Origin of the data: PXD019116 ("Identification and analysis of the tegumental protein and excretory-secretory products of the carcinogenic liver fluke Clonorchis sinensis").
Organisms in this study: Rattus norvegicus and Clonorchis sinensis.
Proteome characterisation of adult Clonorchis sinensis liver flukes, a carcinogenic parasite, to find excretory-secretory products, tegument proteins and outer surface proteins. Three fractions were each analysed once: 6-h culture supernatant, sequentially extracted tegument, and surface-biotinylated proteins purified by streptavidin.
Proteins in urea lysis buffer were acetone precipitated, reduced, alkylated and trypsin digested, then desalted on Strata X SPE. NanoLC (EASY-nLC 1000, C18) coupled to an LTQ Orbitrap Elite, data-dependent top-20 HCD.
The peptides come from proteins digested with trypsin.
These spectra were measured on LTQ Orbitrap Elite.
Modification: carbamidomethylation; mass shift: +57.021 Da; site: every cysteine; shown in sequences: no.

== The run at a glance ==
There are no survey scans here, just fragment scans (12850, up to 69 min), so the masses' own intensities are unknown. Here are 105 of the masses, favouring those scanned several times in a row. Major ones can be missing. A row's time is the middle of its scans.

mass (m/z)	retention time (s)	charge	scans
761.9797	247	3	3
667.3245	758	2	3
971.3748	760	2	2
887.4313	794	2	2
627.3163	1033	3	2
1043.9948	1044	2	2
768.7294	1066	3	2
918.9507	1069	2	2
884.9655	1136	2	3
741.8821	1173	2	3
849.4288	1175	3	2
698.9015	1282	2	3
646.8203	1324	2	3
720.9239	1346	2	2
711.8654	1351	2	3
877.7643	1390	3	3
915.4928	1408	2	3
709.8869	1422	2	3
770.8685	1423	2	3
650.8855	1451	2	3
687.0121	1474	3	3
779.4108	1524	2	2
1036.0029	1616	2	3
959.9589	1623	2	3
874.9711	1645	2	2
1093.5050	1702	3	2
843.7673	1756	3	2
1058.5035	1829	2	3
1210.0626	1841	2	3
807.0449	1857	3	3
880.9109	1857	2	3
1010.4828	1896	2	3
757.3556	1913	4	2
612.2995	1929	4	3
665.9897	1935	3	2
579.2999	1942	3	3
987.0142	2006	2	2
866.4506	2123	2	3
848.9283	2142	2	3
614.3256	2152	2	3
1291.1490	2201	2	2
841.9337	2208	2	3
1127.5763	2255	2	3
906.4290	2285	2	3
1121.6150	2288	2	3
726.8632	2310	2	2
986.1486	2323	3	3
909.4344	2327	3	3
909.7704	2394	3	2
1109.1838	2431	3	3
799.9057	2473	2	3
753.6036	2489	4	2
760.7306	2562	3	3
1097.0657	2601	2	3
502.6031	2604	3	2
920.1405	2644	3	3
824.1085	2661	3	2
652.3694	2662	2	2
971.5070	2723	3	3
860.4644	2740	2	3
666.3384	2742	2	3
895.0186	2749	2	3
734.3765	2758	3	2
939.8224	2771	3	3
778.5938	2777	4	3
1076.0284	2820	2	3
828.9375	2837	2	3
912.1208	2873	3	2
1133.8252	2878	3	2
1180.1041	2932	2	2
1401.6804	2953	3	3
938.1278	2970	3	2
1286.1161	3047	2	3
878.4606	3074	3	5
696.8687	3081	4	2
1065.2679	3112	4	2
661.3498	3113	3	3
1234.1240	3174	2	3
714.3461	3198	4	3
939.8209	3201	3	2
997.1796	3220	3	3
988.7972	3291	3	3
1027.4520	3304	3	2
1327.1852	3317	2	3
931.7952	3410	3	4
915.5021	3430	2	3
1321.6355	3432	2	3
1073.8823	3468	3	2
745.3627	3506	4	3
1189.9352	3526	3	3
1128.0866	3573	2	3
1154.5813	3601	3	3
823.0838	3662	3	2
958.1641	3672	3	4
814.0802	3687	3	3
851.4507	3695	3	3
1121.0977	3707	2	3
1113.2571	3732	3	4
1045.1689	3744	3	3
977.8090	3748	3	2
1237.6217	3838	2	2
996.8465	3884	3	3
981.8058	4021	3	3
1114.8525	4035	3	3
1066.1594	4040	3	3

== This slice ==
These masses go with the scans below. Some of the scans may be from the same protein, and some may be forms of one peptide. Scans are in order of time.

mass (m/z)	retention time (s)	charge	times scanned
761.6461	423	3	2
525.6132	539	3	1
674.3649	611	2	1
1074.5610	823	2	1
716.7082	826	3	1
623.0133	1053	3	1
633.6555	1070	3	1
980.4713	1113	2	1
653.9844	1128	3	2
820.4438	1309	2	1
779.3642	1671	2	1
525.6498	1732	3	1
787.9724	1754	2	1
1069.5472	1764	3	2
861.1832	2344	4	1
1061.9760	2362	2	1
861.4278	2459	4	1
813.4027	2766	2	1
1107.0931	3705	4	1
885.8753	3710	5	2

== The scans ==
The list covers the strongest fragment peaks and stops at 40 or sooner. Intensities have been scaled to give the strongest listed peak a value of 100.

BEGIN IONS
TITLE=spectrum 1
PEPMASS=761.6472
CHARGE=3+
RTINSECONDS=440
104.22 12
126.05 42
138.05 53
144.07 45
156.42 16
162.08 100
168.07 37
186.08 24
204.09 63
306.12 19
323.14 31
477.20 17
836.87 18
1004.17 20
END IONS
Plausible peptides: no reliable match

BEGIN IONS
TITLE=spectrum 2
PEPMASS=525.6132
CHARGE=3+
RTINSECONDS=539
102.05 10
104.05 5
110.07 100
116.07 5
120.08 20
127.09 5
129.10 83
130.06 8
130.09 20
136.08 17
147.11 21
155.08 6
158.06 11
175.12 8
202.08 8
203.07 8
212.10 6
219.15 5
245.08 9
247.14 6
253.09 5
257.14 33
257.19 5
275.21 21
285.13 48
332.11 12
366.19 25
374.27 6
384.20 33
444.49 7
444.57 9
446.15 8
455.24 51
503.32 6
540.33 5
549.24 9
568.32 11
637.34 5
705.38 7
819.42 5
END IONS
Plausible peptides:
- HFVALSTNSDEVKK, secure, 99%
Protein: Glucose-6-phosphate isomerase (CLF_111059, H2KV24)
Explained peaks: 102.05 = Imm-E, 110.07 = Imm-H, 120.08 = Imm-F, 129.10 = y1-H2O+, 130.09 = y1-NH3+, 147.11 = y1+, 202.08 = internal NS, 203.07 = internal SD, 219.15 = internal FV-CO, 245.08 = internal DE, 247.14 = internal FV, 257.14 = a2+, 257.19 = y2-H2O+, 275.21 = y2+, 285.13 = b2+, 332.11 = internal SDE, 366.19 = b3-H2O+, 374.27 = y3+, 384.20 = b3+, 446.15 = internal NSDE, 455.24 = b4+, 503.32 = y4+, 540.33 = a5+, 568.32 = b5+, 637.34 = b6-H2O+, 705.38 = y6+, 819.42 = y7+

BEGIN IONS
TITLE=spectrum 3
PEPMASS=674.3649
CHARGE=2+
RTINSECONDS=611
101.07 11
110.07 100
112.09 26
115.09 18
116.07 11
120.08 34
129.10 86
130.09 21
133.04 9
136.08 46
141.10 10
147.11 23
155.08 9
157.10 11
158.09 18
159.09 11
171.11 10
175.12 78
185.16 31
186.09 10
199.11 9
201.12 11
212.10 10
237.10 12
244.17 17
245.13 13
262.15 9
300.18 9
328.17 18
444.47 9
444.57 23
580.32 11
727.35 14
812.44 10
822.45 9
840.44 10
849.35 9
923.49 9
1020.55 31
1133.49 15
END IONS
Plausible peptides:
- GNRPTNSIVFSR, secure, 99%
Protein: Glucose-6-phosphate isomerase (CLF_111059, H2KV24)
Explained peaks: 112.09 = Imm-R-NH3, 120.08 = Imm-F, 158.09 = y1-NH3+, 175.12 = y1+, 245.13 = y2-NH3+, 262.15 = y2+, 300.18 = a3+, 328.17 = b3+, 580.32 = y10-NH3++, 727.35 = b7+, 812.44 = a8+, 822.45 = y7+, 840.44 = b8+, 923.49 = y8+, 1020.55 = y9+

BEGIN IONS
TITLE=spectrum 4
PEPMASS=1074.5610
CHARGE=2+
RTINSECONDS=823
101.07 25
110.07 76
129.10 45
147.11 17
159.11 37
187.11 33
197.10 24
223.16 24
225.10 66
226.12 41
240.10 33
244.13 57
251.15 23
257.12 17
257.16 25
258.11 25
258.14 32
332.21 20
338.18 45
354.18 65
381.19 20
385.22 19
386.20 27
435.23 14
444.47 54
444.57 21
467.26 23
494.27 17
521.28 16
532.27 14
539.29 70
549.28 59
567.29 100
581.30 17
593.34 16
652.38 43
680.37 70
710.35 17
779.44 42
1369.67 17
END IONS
Plausible peptides:
- SVGVSHIVPQQLNEQEQQK, probable, 90%
Protein: L-lactate dehydrogenase (B2KYE3)
Explained peaks: 101.07 = Imm-Q, 110.07 = Imm-H, 129.10 = y1-H2O+, 147.11 = y1+, 159.11 = a2+, 187.11 = b2+, 197.10 = internal SH-CO, 223.16 = internal HI-CO, 225.10 = internal SH, 226.12 = b3-H2O+, 240.10 = internal EQ-H2O, 244.13 = b3+, 251.15 = internal HI, 257.12 = internal QQ, 257.16 = y2-H2O+, 258.11 = internal EQ, 258.14 = y2-NH3+, 338.18 = internal SHI, 354.18 = internal PQQ, 381.19 = internal GVSH, 385.22 = y3-H2O+, 386.20 = y3-NH3+, 467.26 = internal PQQL, 532.27 = y4+, 539.29 = a6+, 549.28 = b6-H2O+, 567.29 = b6+, 581.30 = internal PQQLN, 652.38 = a7+, 680.37 = b7+, 710.35 = internal PQQLNE, 779.44 = b8+, 1369.67 = y11+

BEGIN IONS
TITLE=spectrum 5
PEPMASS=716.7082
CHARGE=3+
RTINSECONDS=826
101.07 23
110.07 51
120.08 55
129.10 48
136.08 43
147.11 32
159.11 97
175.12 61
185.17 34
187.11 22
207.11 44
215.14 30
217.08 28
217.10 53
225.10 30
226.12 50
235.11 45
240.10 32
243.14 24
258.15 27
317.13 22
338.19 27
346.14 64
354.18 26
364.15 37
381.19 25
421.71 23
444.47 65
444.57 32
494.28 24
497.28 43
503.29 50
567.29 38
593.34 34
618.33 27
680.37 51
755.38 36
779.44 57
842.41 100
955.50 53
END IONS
The same neutral mass as scan 4, in a different charge state and at about the same time. Shared peaks include scan 4's b2+, b6+, b7+, b8+ and y1+.
Plausible peptides:
- SVGVSHIVPQQLNEQEQQK, favoured, 80%
Protein: L-lactate dehydrogenase (B2KYE3), if the peptide is right
Explained peaks: 101.07 = Imm-Q, 110.07 = Imm-H, 129.10 = y1-H2O+, 147.11 = y1+, 159.11 = a2+, 187.11 = b2+, 226.12 = b3-H2O+, 258.15 = y2-NH3+, 354.18 = internal PQQ, 494.28 = b10-NH3++, 567.29 = b6+, 680.37 = b7+, 779.44 = b8+

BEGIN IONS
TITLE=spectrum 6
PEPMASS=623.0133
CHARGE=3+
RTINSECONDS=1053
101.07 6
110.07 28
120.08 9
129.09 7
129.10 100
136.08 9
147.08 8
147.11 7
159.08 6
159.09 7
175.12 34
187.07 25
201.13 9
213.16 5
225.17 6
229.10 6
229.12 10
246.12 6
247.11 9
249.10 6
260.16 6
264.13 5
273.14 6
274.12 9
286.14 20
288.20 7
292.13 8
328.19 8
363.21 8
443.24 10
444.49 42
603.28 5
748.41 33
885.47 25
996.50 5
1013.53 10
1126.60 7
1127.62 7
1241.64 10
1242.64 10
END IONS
Plausible peptides:
- VKGEVLDLQHGQQFLR, probable, 90%
Protein: L-lactate dehydrogenase (B2KYE3)
Explained peaks: 101.07 = Imm-Q, 110.07 = Imm-H, 120.08 = Imm-F, 175.12 = y1+, 286.14 = internal GEV, 288.20 = y2+, 328.19 = internal VLD, 443.24 = y7++, 748.41 = y6+, 885.47 = y7+, 996.50 = y8-NH3+, 1013.53 = y8+, 1126.60 = y9+, 1241.64 = y10+, 1242.64 = y10+ M+1

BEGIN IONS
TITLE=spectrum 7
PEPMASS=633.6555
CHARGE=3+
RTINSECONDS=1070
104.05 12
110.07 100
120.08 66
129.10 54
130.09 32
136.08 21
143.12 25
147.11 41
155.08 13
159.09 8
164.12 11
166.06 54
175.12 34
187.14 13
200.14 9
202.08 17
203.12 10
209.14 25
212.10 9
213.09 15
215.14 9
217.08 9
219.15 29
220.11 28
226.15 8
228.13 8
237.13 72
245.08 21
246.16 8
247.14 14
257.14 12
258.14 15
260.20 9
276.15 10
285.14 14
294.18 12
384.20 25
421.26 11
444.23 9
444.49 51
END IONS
Plausible peptides:
- VHFVSNIDGTHMAETLK, probable, 90%
Protein: Glucose-6-phosphate isomerase (CLF_111059, H2KV24)
Explained peaks: 104.05 = Imm-M, 110.07 = Imm-H, 120.08 = Imm-F, 129.10 = y1-H2O+, 130.09 = y1-NH3+, 147.11 = y1+, 187.14 = internal TL-CO, 200.14 = internal NI-CO, 202.08 = internal SN, 209.14 = a2+, 215.14 = internal TL, 219.15 = internal FV-CO, 228.13 = internal NI, 237.13 = b2+, 247.14 = internal FV, 257.14 = internal HF-CO, 260.20 = y2+, 285.14 = internal HF, 384.20 = b3+

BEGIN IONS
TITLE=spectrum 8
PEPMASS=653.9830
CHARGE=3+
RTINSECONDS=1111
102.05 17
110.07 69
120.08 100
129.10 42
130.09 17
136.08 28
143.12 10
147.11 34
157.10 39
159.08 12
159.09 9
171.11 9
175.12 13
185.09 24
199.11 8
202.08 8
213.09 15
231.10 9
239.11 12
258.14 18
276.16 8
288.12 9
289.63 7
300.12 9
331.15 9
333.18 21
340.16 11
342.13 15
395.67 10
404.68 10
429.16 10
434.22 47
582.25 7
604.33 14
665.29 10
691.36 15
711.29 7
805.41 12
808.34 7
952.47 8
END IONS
Plausible peptides:
- SPDEVHTELFNSGITGEK, secure, 99%
Protein: Glucose-6-phosphate isomerase (CLF_111059, H2KV24)
Explained peaks: 102.05 = Imm-E, 110.07 = Imm-H, 120.08 = Imm-F, 129.10 = y1-H2O+, 130.09 = y1-NH3+, 143.12 = internal GI-CO, 147.11 = y1+, 157.10 = a2+, 159.08 = internal TG, 171.11 = internal GI, 185.09 = b2+, 202.08 = internal NS, 213.09 = internal PD, 231.10 = internal TE, 239.11 = internal HT, 258.14 = y2-H2O+, 276.16 = y2+, 288.12 = internal TGE, 300.12 = b3+, 333.18 = y3+, 342.13 = internal PDE, 429.16 = b4+, 434.22 = y4+, 604.33 = y6+, 665.29 = b6+, 691.36 = y7+, 805.41 = y8+, 952.47 = y9+

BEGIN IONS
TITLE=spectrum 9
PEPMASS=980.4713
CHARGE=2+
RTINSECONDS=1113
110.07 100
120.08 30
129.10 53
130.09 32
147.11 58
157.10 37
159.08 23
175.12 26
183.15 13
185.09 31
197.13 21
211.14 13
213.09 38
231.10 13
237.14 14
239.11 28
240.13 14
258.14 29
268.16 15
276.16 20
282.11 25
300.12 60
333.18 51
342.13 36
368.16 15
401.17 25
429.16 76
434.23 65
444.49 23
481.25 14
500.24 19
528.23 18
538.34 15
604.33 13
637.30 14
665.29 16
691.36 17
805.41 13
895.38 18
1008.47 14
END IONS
The same neutral mass as scan 8, in a different charge state and at about the same time. Shared peaks include scan 8's b6+, y1+, y2+, y3+, y4+, y6+, y7+ and y8+.
Plausible peptides:
- SPDEVHTELFNSGITGEK, secure, 99%
Protein: Glucose-6-phosphate isomerase (CLF_111059, H2KV24)
Explained peaks: 110.07 = Imm-H, 120.08 = Imm-F, 129.10 = y1-H2O+, 130.09 = y1-NH3+, 147.11 = y1+, 157.10 = a2+, 159.08 = internal TG, 185.09 = b2+, 213.09 = internal PD, 231.10 = internal TE, 237.14 = internal VH, 239.11 = internal HT, 258.14 = y2-H2O+, 276.16 = y2+, 282.11 = b3-H2O+, 300.12 = b3+, 333.18 = y3+, 342.13 = internal PDE, 368.16 = internal HTE, 401.17 = a4+, 429.16 = b4+, 434.23 = y4+, 500.24 = a5+, 528.23 = b5+, 604.33 = y6+, 637.30 = a6+, 665.29 = b6+, 691.36 = y7+, 805.41 = y8+, 895.38 = b8+, 1008.47 = b9+

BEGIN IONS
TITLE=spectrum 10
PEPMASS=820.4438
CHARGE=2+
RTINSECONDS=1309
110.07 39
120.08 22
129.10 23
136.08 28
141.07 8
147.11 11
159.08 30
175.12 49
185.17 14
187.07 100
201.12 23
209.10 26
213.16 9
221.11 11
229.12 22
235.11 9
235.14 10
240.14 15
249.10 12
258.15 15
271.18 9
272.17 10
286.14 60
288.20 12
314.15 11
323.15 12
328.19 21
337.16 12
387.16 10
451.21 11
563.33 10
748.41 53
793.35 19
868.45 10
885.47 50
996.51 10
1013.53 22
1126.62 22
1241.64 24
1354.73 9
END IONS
Against scan 6, the neutral mass is about 227.15 Da lighter. Shared peaks include that scan's y1+, y2+, y6+, y7+, y8+, y9+ and y10+.
Plausible peptides:
- GEVLDLQHGQQFLR, secure, 99%
Protein: L-lactate dehydrogenase (B2KYE3)
Explained peaks: 110.07 = Imm-H, 120.08 = Imm-F, 159.08 = a2+, 175.12 = y1+, 185.17 = internal VL-CO, 187.07 = b2+, 201.12 = internal EV-CO, 213.16 = internal VL, 229.12 = internal EV, 258.15 = a3+, 271.18 = y2-NH3+, 286.14 = b3+, 288.20 = y2+, 314.15 = internal GQQ, 323.15 = internal QHG, 328.19 = internal VLD, 451.21 = internal QHGQ, 563.33 = y4+, 748.41 = y6+, 868.45 = y7-NH3+, 885.47 = y7+, 996.51 = y8-NH3+, 1013.53 = y8+, 1126.62 = y9+, 1241.64 = y10+, 1354.73 = y11+

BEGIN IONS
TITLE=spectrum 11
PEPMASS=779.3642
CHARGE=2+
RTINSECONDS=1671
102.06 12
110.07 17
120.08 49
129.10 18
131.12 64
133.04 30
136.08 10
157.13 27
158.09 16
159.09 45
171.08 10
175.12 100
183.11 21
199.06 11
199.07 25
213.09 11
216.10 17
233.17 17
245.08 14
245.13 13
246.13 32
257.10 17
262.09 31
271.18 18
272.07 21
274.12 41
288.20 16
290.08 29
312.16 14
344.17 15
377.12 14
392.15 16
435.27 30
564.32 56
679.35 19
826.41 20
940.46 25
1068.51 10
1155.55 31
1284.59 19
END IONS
Plausible peptides:
- LCESQNFDEFLR, secure, 99%
Protein: Fatty acid-binding protein (Q8MUC1)
Explained peaks: 102.06 = Imm-E, 120.08 = Imm-F, 133.04 = Imm-C(cam), 158.09 = y1-NH3+, 175.12 = y1+, 216.10 = internal SQ, 245.08 = internal DE, 246.13 = a2+, 262.09 = internal CE-CO, 271.18 = y2-NH3+, 272.07 = internal CE-H2O, 274.12 = b2+, 288.20 = y2+, 290.08 = internal CE, 377.12 = internal CES, 392.15 = internal FDE, 435.27 = y3+, 564.32 = y4+, 679.35 = y5+, 826.41 = y6+, 940.46 = y7+, 1155.55 = y9+, 1284.59 = y10+

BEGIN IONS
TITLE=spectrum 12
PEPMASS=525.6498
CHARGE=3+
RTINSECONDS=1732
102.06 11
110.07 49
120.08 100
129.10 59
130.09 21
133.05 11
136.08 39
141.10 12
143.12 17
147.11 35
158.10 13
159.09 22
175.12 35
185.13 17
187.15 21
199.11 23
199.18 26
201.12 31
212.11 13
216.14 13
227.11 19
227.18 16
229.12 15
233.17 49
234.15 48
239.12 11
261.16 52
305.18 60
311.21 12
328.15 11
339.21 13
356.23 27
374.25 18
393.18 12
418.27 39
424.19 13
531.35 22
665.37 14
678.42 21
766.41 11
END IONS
Plausible peptides:
- KLNPETTLFIIASK, secure, 99%
Protein: Glucose-6-phosphate isomerase (CLF_111059, H2KV24)
Explained peaks: 102.06 = Imm-E, 120.08 = Imm-F, 129.10 = y1-H2O+, 130.09 = y1-NH3+, 147.11 = y1+, 185.13 = internal IA, 199.11 = internal PE-CO, 199.18 = internal II-CO, 201.12 = y4-NH3++, 216.14 = y2-H2O+, 227.11 = internal PE, 227.18 = internal II, 233.17 = internal LF-CO, 234.15 = y2+, 261.16 = internal LF, 305.18 = y3+, 328.15 = internal PET, 339.21 = b3-NH3+, 356.23 = b3+, 374.25 = internal LFI, 418.27 = y4+, 531.35 = y5+, 665.37 = b6-H2O+, 678.42 = y6+, 766.41 = b7-H2O+

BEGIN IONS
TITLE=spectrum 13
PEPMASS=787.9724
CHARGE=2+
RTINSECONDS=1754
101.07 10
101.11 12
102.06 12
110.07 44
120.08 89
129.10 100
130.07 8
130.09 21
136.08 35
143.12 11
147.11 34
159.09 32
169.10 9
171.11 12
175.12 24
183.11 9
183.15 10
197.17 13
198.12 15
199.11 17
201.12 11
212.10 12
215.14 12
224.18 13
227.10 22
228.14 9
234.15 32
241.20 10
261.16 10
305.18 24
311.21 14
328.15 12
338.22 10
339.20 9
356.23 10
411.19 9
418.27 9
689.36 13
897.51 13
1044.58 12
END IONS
The same neutral mass as scan 12, in a different charge state and at about the same time. Recurring here: scan 12's b3+, y1+, y2+, y3+ and y4+.
Plausible peptides:
- KLNPETTLFIIASK, secure, 99%
Protein: Glucose-6-phosphate isomerase (CLF_111059, H2KV24)
Explained peaks: 101.11 = a1+, 102.06 = Imm-E, 120.08 = Imm-F, 129.10 = y1-H2O+, 130.09 = y1-NH3+, 147.11 = y1+, 224.18 = b2-H2O+, 234.15 = y2+, 305.18 = y3+, 328.15 = internal PET, 338.22 = b3-H2O+, 339.20 = b3-NH3+, 356.23 = b3+, 418.27 = y4+, 689.36 = internal PETTLF, 897.51 = b8+, 1044.58 = b9+

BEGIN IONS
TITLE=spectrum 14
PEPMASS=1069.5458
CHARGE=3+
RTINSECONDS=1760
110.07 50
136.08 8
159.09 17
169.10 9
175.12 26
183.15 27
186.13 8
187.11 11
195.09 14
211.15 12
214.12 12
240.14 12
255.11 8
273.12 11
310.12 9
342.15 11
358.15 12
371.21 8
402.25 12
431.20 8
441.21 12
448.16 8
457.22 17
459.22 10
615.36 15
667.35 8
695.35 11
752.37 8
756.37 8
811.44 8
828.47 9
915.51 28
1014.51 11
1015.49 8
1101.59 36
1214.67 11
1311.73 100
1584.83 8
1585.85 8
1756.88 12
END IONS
Plausible peptides:
- VSANSVHGYVIGEHGDSSVPIWSNVNVAGVR, secure, 99%
Protein: L-lactate dehydrogenase (B2KYE3)
Explained peaks: 110.07 = Imm-H, 136.08 = Imm-Y, 159.09 = Imm-W, 169.10 = b2-H2O+, 175.12 = y1+, 183.15 = internal PI-CO, 186.13 = internal NV-CO, 187.11 = b2+, 195.09 = internal HG, 211.15 = internal PI, 214.12 = internal NV, 240.14 = b3-H2O+, 255.11 = internal SAN-H2O, 273.12 = internal SAN, 310.12 = internal HGD, 358.15 = internal HGY, 402.25 = y4+, 441.21 = b5-H2O+, 457.22 = internal VHGY, 459.22 = b5+, 615.36 = y6+, 667.35 = a7+, 695.35 = b7+, 752.37 = b8+, 915.51 = y9+, 1014.51 = b10+, 1101.59 = y10+, 1214.67 = y11+, 1311.73 = y12+

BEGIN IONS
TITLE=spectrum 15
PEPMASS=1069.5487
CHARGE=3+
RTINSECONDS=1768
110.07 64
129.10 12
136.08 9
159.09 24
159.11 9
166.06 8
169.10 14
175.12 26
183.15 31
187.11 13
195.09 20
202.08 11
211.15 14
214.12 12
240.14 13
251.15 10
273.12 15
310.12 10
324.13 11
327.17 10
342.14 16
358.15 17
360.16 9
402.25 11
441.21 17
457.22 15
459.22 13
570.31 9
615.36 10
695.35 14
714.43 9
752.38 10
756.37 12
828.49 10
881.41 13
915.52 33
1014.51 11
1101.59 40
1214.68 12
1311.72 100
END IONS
The same precursor as scan 14 and at about the same time. The peaks in common include scan 14's b10+, y1+, y4+, y6+, y9+, y10+, y11+ and y12+.
Plausible peptides:
- VSANSVHGYVIGEHGDSSVPIWSNVNVAGVR, probable, 90%
Protein: L-lactate dehydrogenase (B2KYE3)
Explained peaks: 110.07 = Imm-H, 136.08 = Imm-Y, 159.09 = Imm-W, 159.11 = a2+, 169.10 = b2-H2O+, 175.12 = y1+, 183.15 = internal PI-CO, 187.11 = b2+, 195.09 = internal HG, 202.08 = internal NS, 211.15 = internal PI, 214.12 = internal NV, 240.14 = b3-H2O+, 273.12 = internal SAN, 310.12 = internal HGD, 324.13 = internal GEH, 358.15 = internal HGY, 360.16 = internal SANS, 402.25 = y4+, 441.21 = b5-H2O+, 457.22 = internal VHGY, 459.22 = b5+, 615.36 = y6+, 695.35 = b7+, 714.43 = y7+, 752.38 = b8+, 828.49 = y8+, 915.52 = y9+, 1014.51 = b10+, 1101.59 = y10+, 1214.68 = y11+, 1311.72 = y12+

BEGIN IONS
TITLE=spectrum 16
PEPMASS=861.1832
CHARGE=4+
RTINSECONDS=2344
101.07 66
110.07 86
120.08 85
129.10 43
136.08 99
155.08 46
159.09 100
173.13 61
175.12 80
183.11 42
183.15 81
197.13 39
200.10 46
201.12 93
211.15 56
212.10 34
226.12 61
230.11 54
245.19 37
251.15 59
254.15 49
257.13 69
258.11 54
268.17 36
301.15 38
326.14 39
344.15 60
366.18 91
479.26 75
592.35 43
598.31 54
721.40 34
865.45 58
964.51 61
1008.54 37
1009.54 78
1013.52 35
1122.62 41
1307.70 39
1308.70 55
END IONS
Plausible peptides:
- EVDYATGPIVWGEPGTNGQHAFYQLIHQGTR, uncertain, 60%
Protein: Glucose-6-phosphate isomerase (CLF_111059, H2KV24), if the peptide is right
Explained peaks: 101.07 = Imm-Q, 110.07 = Imm-H, 120.08 = Imm-F, 136.08 = Imm-Y, 159.09 = Imm-W, 175.12 = y1+, 200.10 = y5+++, 201.12 = a2+, 212.10 = internal ATG-H2O, 230.11 = internal ATG, 268.17 = internal GPI, 326.14 = b3-H2O+, 344.15 = b3+, 598.31 = y5+

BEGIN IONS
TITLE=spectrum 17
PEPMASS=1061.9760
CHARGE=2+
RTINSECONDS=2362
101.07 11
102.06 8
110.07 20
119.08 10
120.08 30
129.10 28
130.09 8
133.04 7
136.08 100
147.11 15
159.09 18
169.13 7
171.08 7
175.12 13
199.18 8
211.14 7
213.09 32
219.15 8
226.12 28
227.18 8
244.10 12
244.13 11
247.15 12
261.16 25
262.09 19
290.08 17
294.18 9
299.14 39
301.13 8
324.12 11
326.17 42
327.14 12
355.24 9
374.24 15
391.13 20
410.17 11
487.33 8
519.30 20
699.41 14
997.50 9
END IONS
Plausible peptides:
- YYTCEMFWNEPDLINK, probable, 90%
Protein: NADH dehydrogenase [ubiquinone] 1 alpha subcomplex subunit 10 mitochondrial (CLF_110417, G7YKP0)
Explained peaks: 102.06 = Imm-E, 120.08 = Imm-F, 129.10 = y1-H2O+, 130.09 = y1-NH3+, 133.04 = Imm-C(cam), 136.08 = Imm-Y, 147.11 = y1+, 159.09 = Imm-W, 199.18 = internal LI-CO, 213.09 = internal PD, 227.18 = internal LI, 244.10 = internal NE, 244.13 = y2-NH3+, 261.16 = y2+, 262.09 = internal TC, 290.08 = internal CE, 299.14 = a2+, 301.13 = internal WN, 326.17 = internal PDL, 327.14 = b2+, 374.24 = y3+, 391.13 = internal TCE, 410.17 = b3-H2O+, 487.33 = y4+, 699.41 = y6+

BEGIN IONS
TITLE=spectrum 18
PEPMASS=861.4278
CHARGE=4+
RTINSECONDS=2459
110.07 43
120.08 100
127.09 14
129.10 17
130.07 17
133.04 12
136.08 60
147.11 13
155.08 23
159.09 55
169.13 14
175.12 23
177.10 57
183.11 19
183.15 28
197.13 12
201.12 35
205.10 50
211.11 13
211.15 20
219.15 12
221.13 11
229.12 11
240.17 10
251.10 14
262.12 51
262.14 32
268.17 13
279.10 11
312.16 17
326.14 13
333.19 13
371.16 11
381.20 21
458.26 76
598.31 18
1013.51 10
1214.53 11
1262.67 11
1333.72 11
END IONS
Plausible peptides:
- EVDYATGPIVWGEPGTN[Deamidated]GQHAFYQLIHQGTR, uncertain, 50%
- EVDYATGPIVWGEPGTNGQHAFYQLIHQGTR selected as M+1, outside chance, 5%
A deamidated peptide is hard to tell from a heavier isotope of the unmodified one.
Protein: Glucose-6-phosphate isomerase (CLF_111059, H2KV24), if the peptide is right
Explained peaks, assuming the first: 110.07 = Imm-H, 120.08 = Imm-F, 127.09 = internal GP-CO, 136.08 = Imm-Y, 155.08 = internal GP, 159.09 = Imm-W, 175.12 = y1+, 183.15 = internal PI-CO, 201.12 = a2+, 211.11 = b2-H2O+, 211.15 = internal PI, 229.12 = b2+, 251.10 = internal DY-CO, 268.17 = internal GPI, 279.10 = internal DY, 326.14 = b3-H2O+, 333.19 = y3+, 371.16 = internal PGTN[Deamidated], 598.31 = y5+, 1013.51 = y18++, 1262.67 = y10+, 1333.72 = y11+

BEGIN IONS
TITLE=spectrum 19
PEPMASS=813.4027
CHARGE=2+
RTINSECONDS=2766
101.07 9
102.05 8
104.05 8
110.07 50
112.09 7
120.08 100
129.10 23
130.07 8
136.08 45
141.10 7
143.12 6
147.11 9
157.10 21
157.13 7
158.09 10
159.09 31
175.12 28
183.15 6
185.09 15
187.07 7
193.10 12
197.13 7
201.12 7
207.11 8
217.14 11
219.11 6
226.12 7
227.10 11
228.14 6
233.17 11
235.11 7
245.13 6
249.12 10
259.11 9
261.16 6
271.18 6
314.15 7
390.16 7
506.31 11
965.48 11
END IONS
Plausible peptides:
- SPFSEIAWSDAFLR, probable, 90%
Protein: NADH dehydrogenase [ubiquinone] 1 alpha subcomplex subunit 10 mitochondrial (CLF_110417, G7YKP0)
Explained peaks: 102.05 = Imm-E, 112.09 = Imm-R-NH3, 120.08 = Imm-F, 157.10 = a2+, 158.09 = y1-NH3+, 159.09 = Imm-W, 175.12 = y1+, 185.09 = b2+, 187.07 = internal DA, 207.11 = internal FS-CO, 219.11 = internal AF, 233.17 = internal FL-CO, 235.11 = internal FS, 245.13 = internal PF, 261.16 = internal FL, 271.18 = y2-NH3+, 314.15 = b3-H2O+, 506.31 = y4+, 965.48 = y8+

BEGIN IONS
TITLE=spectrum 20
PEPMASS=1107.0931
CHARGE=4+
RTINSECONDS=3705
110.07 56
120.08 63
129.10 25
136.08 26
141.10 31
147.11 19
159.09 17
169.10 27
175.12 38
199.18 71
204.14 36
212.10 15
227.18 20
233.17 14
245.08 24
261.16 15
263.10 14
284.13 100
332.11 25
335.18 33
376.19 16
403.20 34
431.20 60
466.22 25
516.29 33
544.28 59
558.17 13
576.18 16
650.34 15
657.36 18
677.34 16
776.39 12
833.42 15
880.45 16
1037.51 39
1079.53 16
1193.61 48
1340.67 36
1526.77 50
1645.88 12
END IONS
Plausible peptides:
- LIPADFLIPVHTQNPIQGGLHHEILMSNFLAQTEALMMGK, uncertain, 60%
Protein: Glucose-6-phosphate isomerase (CLF_111059, H2KV24), if the peptide is right
Explained peaks: 110.07 = Imm-H, 120.08 = Imm-F, 129.10 = y1-H2O+, 147.11 = y1+, 199.18 = a2+, 204.14 = y2+, 227.18 = b2+, 284.13 = internal PAD, 335.18 = y3+, 376.19 = internal DFL, 431.20 = internal PADF, 466.22 = y4+, 544.28 = internal PADFL, 650.34 = y6+, 657.36 = b6+, 677.34 = internal PVHTQN, 1079.53 = y10+

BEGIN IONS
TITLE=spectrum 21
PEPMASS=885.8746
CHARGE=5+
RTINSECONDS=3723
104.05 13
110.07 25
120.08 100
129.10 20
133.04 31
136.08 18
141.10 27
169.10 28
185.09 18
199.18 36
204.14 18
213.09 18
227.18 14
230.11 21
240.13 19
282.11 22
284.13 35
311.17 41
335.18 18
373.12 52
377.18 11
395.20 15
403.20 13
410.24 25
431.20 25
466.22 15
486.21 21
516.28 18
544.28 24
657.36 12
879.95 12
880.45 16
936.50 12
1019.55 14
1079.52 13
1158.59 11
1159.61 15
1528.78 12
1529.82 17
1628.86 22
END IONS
Plausible peptides:
- LIPADFLIPVHTQNPIQGGLHHEILMSNFLAQTEALMMGK, uncertain, 60%
Protein: Glucose-6-phosphate isomerase (CLF_111059, H2KV24), if the peptide is right
Explained peaks: 104.05 = Imm-M, 110.07 = Imm-H, 120.08 = Imm-F, 129.10 = y1-H2O+, 199.18 = a2+, 204.14 = y2+, 227.18 = b2+, 284.13 = internal PAD, 335.18 = y3+, 431.20 = internal PADF, 466.22 = y4+, 544.28 = internal PADFL, 657.36 = b6+, 1079.52 = y10+

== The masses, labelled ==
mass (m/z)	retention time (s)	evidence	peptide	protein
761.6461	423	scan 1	no label	-
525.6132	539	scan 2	HFVALSTNSDEVKK	Glucose-6-phosphate isomerase (H2KV24)
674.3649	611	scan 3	GNRPTNSIVFSR	Glucose-6-phosphate isomerase (H2KV24)
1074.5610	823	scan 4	SVGVSHIVPQQLNEQEQQK	L-lactate dehydrogenase (B2KYE3)
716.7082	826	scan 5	SVGVSHIVPQQLNEQEQQK (uncertain)	L-lactate dehydrogenase (B2KYE3), if the peptide is right
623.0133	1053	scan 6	VKGEVLDLQHGQQFLR	L-lactate dehydrogenase (B2KYE3)
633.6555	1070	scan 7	VHFVSNIDGTHMAETLK	Glucose-6-phosphate isomerase (H2KV24)
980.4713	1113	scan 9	SPDEVHTELFNSGITGEK	Glucose-6-phosphate isomerase (H2KV24)
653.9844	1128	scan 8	SPDEVHTELFNSGITGEK	Glucose-6-phosphate isomerase (H2KV24)
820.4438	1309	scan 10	GEVLDLQHGQQFLR	L-lactate dehydrogenase (B2KYE3)
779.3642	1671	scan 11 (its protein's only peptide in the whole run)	LCESQNFDEFLR	Fatty acid-binding protein (Q8MUC1) (rests on one peptide)
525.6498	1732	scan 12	KLNPETTLFIIASK	Glucose-6-phosphate isomerase (H2KV24)
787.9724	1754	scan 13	KLNPETTLFIIASK	Glucose-6-phosphate isomerase (H2KV24)
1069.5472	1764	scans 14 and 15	VSANSVHGYVIGEHGDSSVPIWSNVNVAGVR	L-lactate dehydrogenase (B2KYE3)
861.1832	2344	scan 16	EVDYATGPIVWGEPGTNGQHAFYQLIHQGTR (uncertain)	Glucose-6-phosphate isomerase (H2KV24), if the peptide is right
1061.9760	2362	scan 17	YYTCEMFWNEPDLINK	NADH dehydrogenase [ubiquinone] 1 alpha subcomplex subunit 10 mitochondrial (G7YKP0)
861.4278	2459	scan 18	EVDYATGPIVWGEPGTN[Deamidated]GQHAFYQLIHQGTR (uncertain)	Glucose-6-phosphate isomerase (H2KV24), if the peptide is right
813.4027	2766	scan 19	SPFSEIAWSDAFLR	NADH dehydrogenase [ubiquinone] 1 alpha subcomplex subunit 10 mitochondrial (G7YKP0)
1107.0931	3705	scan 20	LIPADFLIPVHTQNPIQGGLHHEILMSNFLAQTEALMMGK (uncertain)	Glucose-6-phosphate isomerase (H2KV24), if the peptide is right
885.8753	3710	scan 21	LIPADFLIPVHTQNPIQGGLHHEILMSNFLAQTEALMMGK (uncertain)	Glucose-6-phosphate isomerase (H2KV24), if the peptide is right

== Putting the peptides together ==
- Scans 2, 3, 7, 8, 9, 12 and 13: 5 peptides of Glucose-6-phosphate isomerase (CLF_111059, H2KV24). These scans cover residues 174-204, 235-248, 434-451 and 463-474 of its 581 residues. Scans 16, 18, 20 and 21 may belong here too.
- Scans 4, 6, 10, 14 and 15: 4 peptides of L-lactate dehydrogenase (B2KYE3). These scans cover residues 55-70, 177-207 and 294-312 of its 329 residues. Scan 5 may belong here too.
- Scans 17 and 19: 2 peptides of NADH dehydrogenase [ubiquinone] 1 alpha subcomplex subunit 10 mitochondrial (CLF_110417, G7YKP0). These scans cover residues 129-144 and 181-194 of its 494 residues.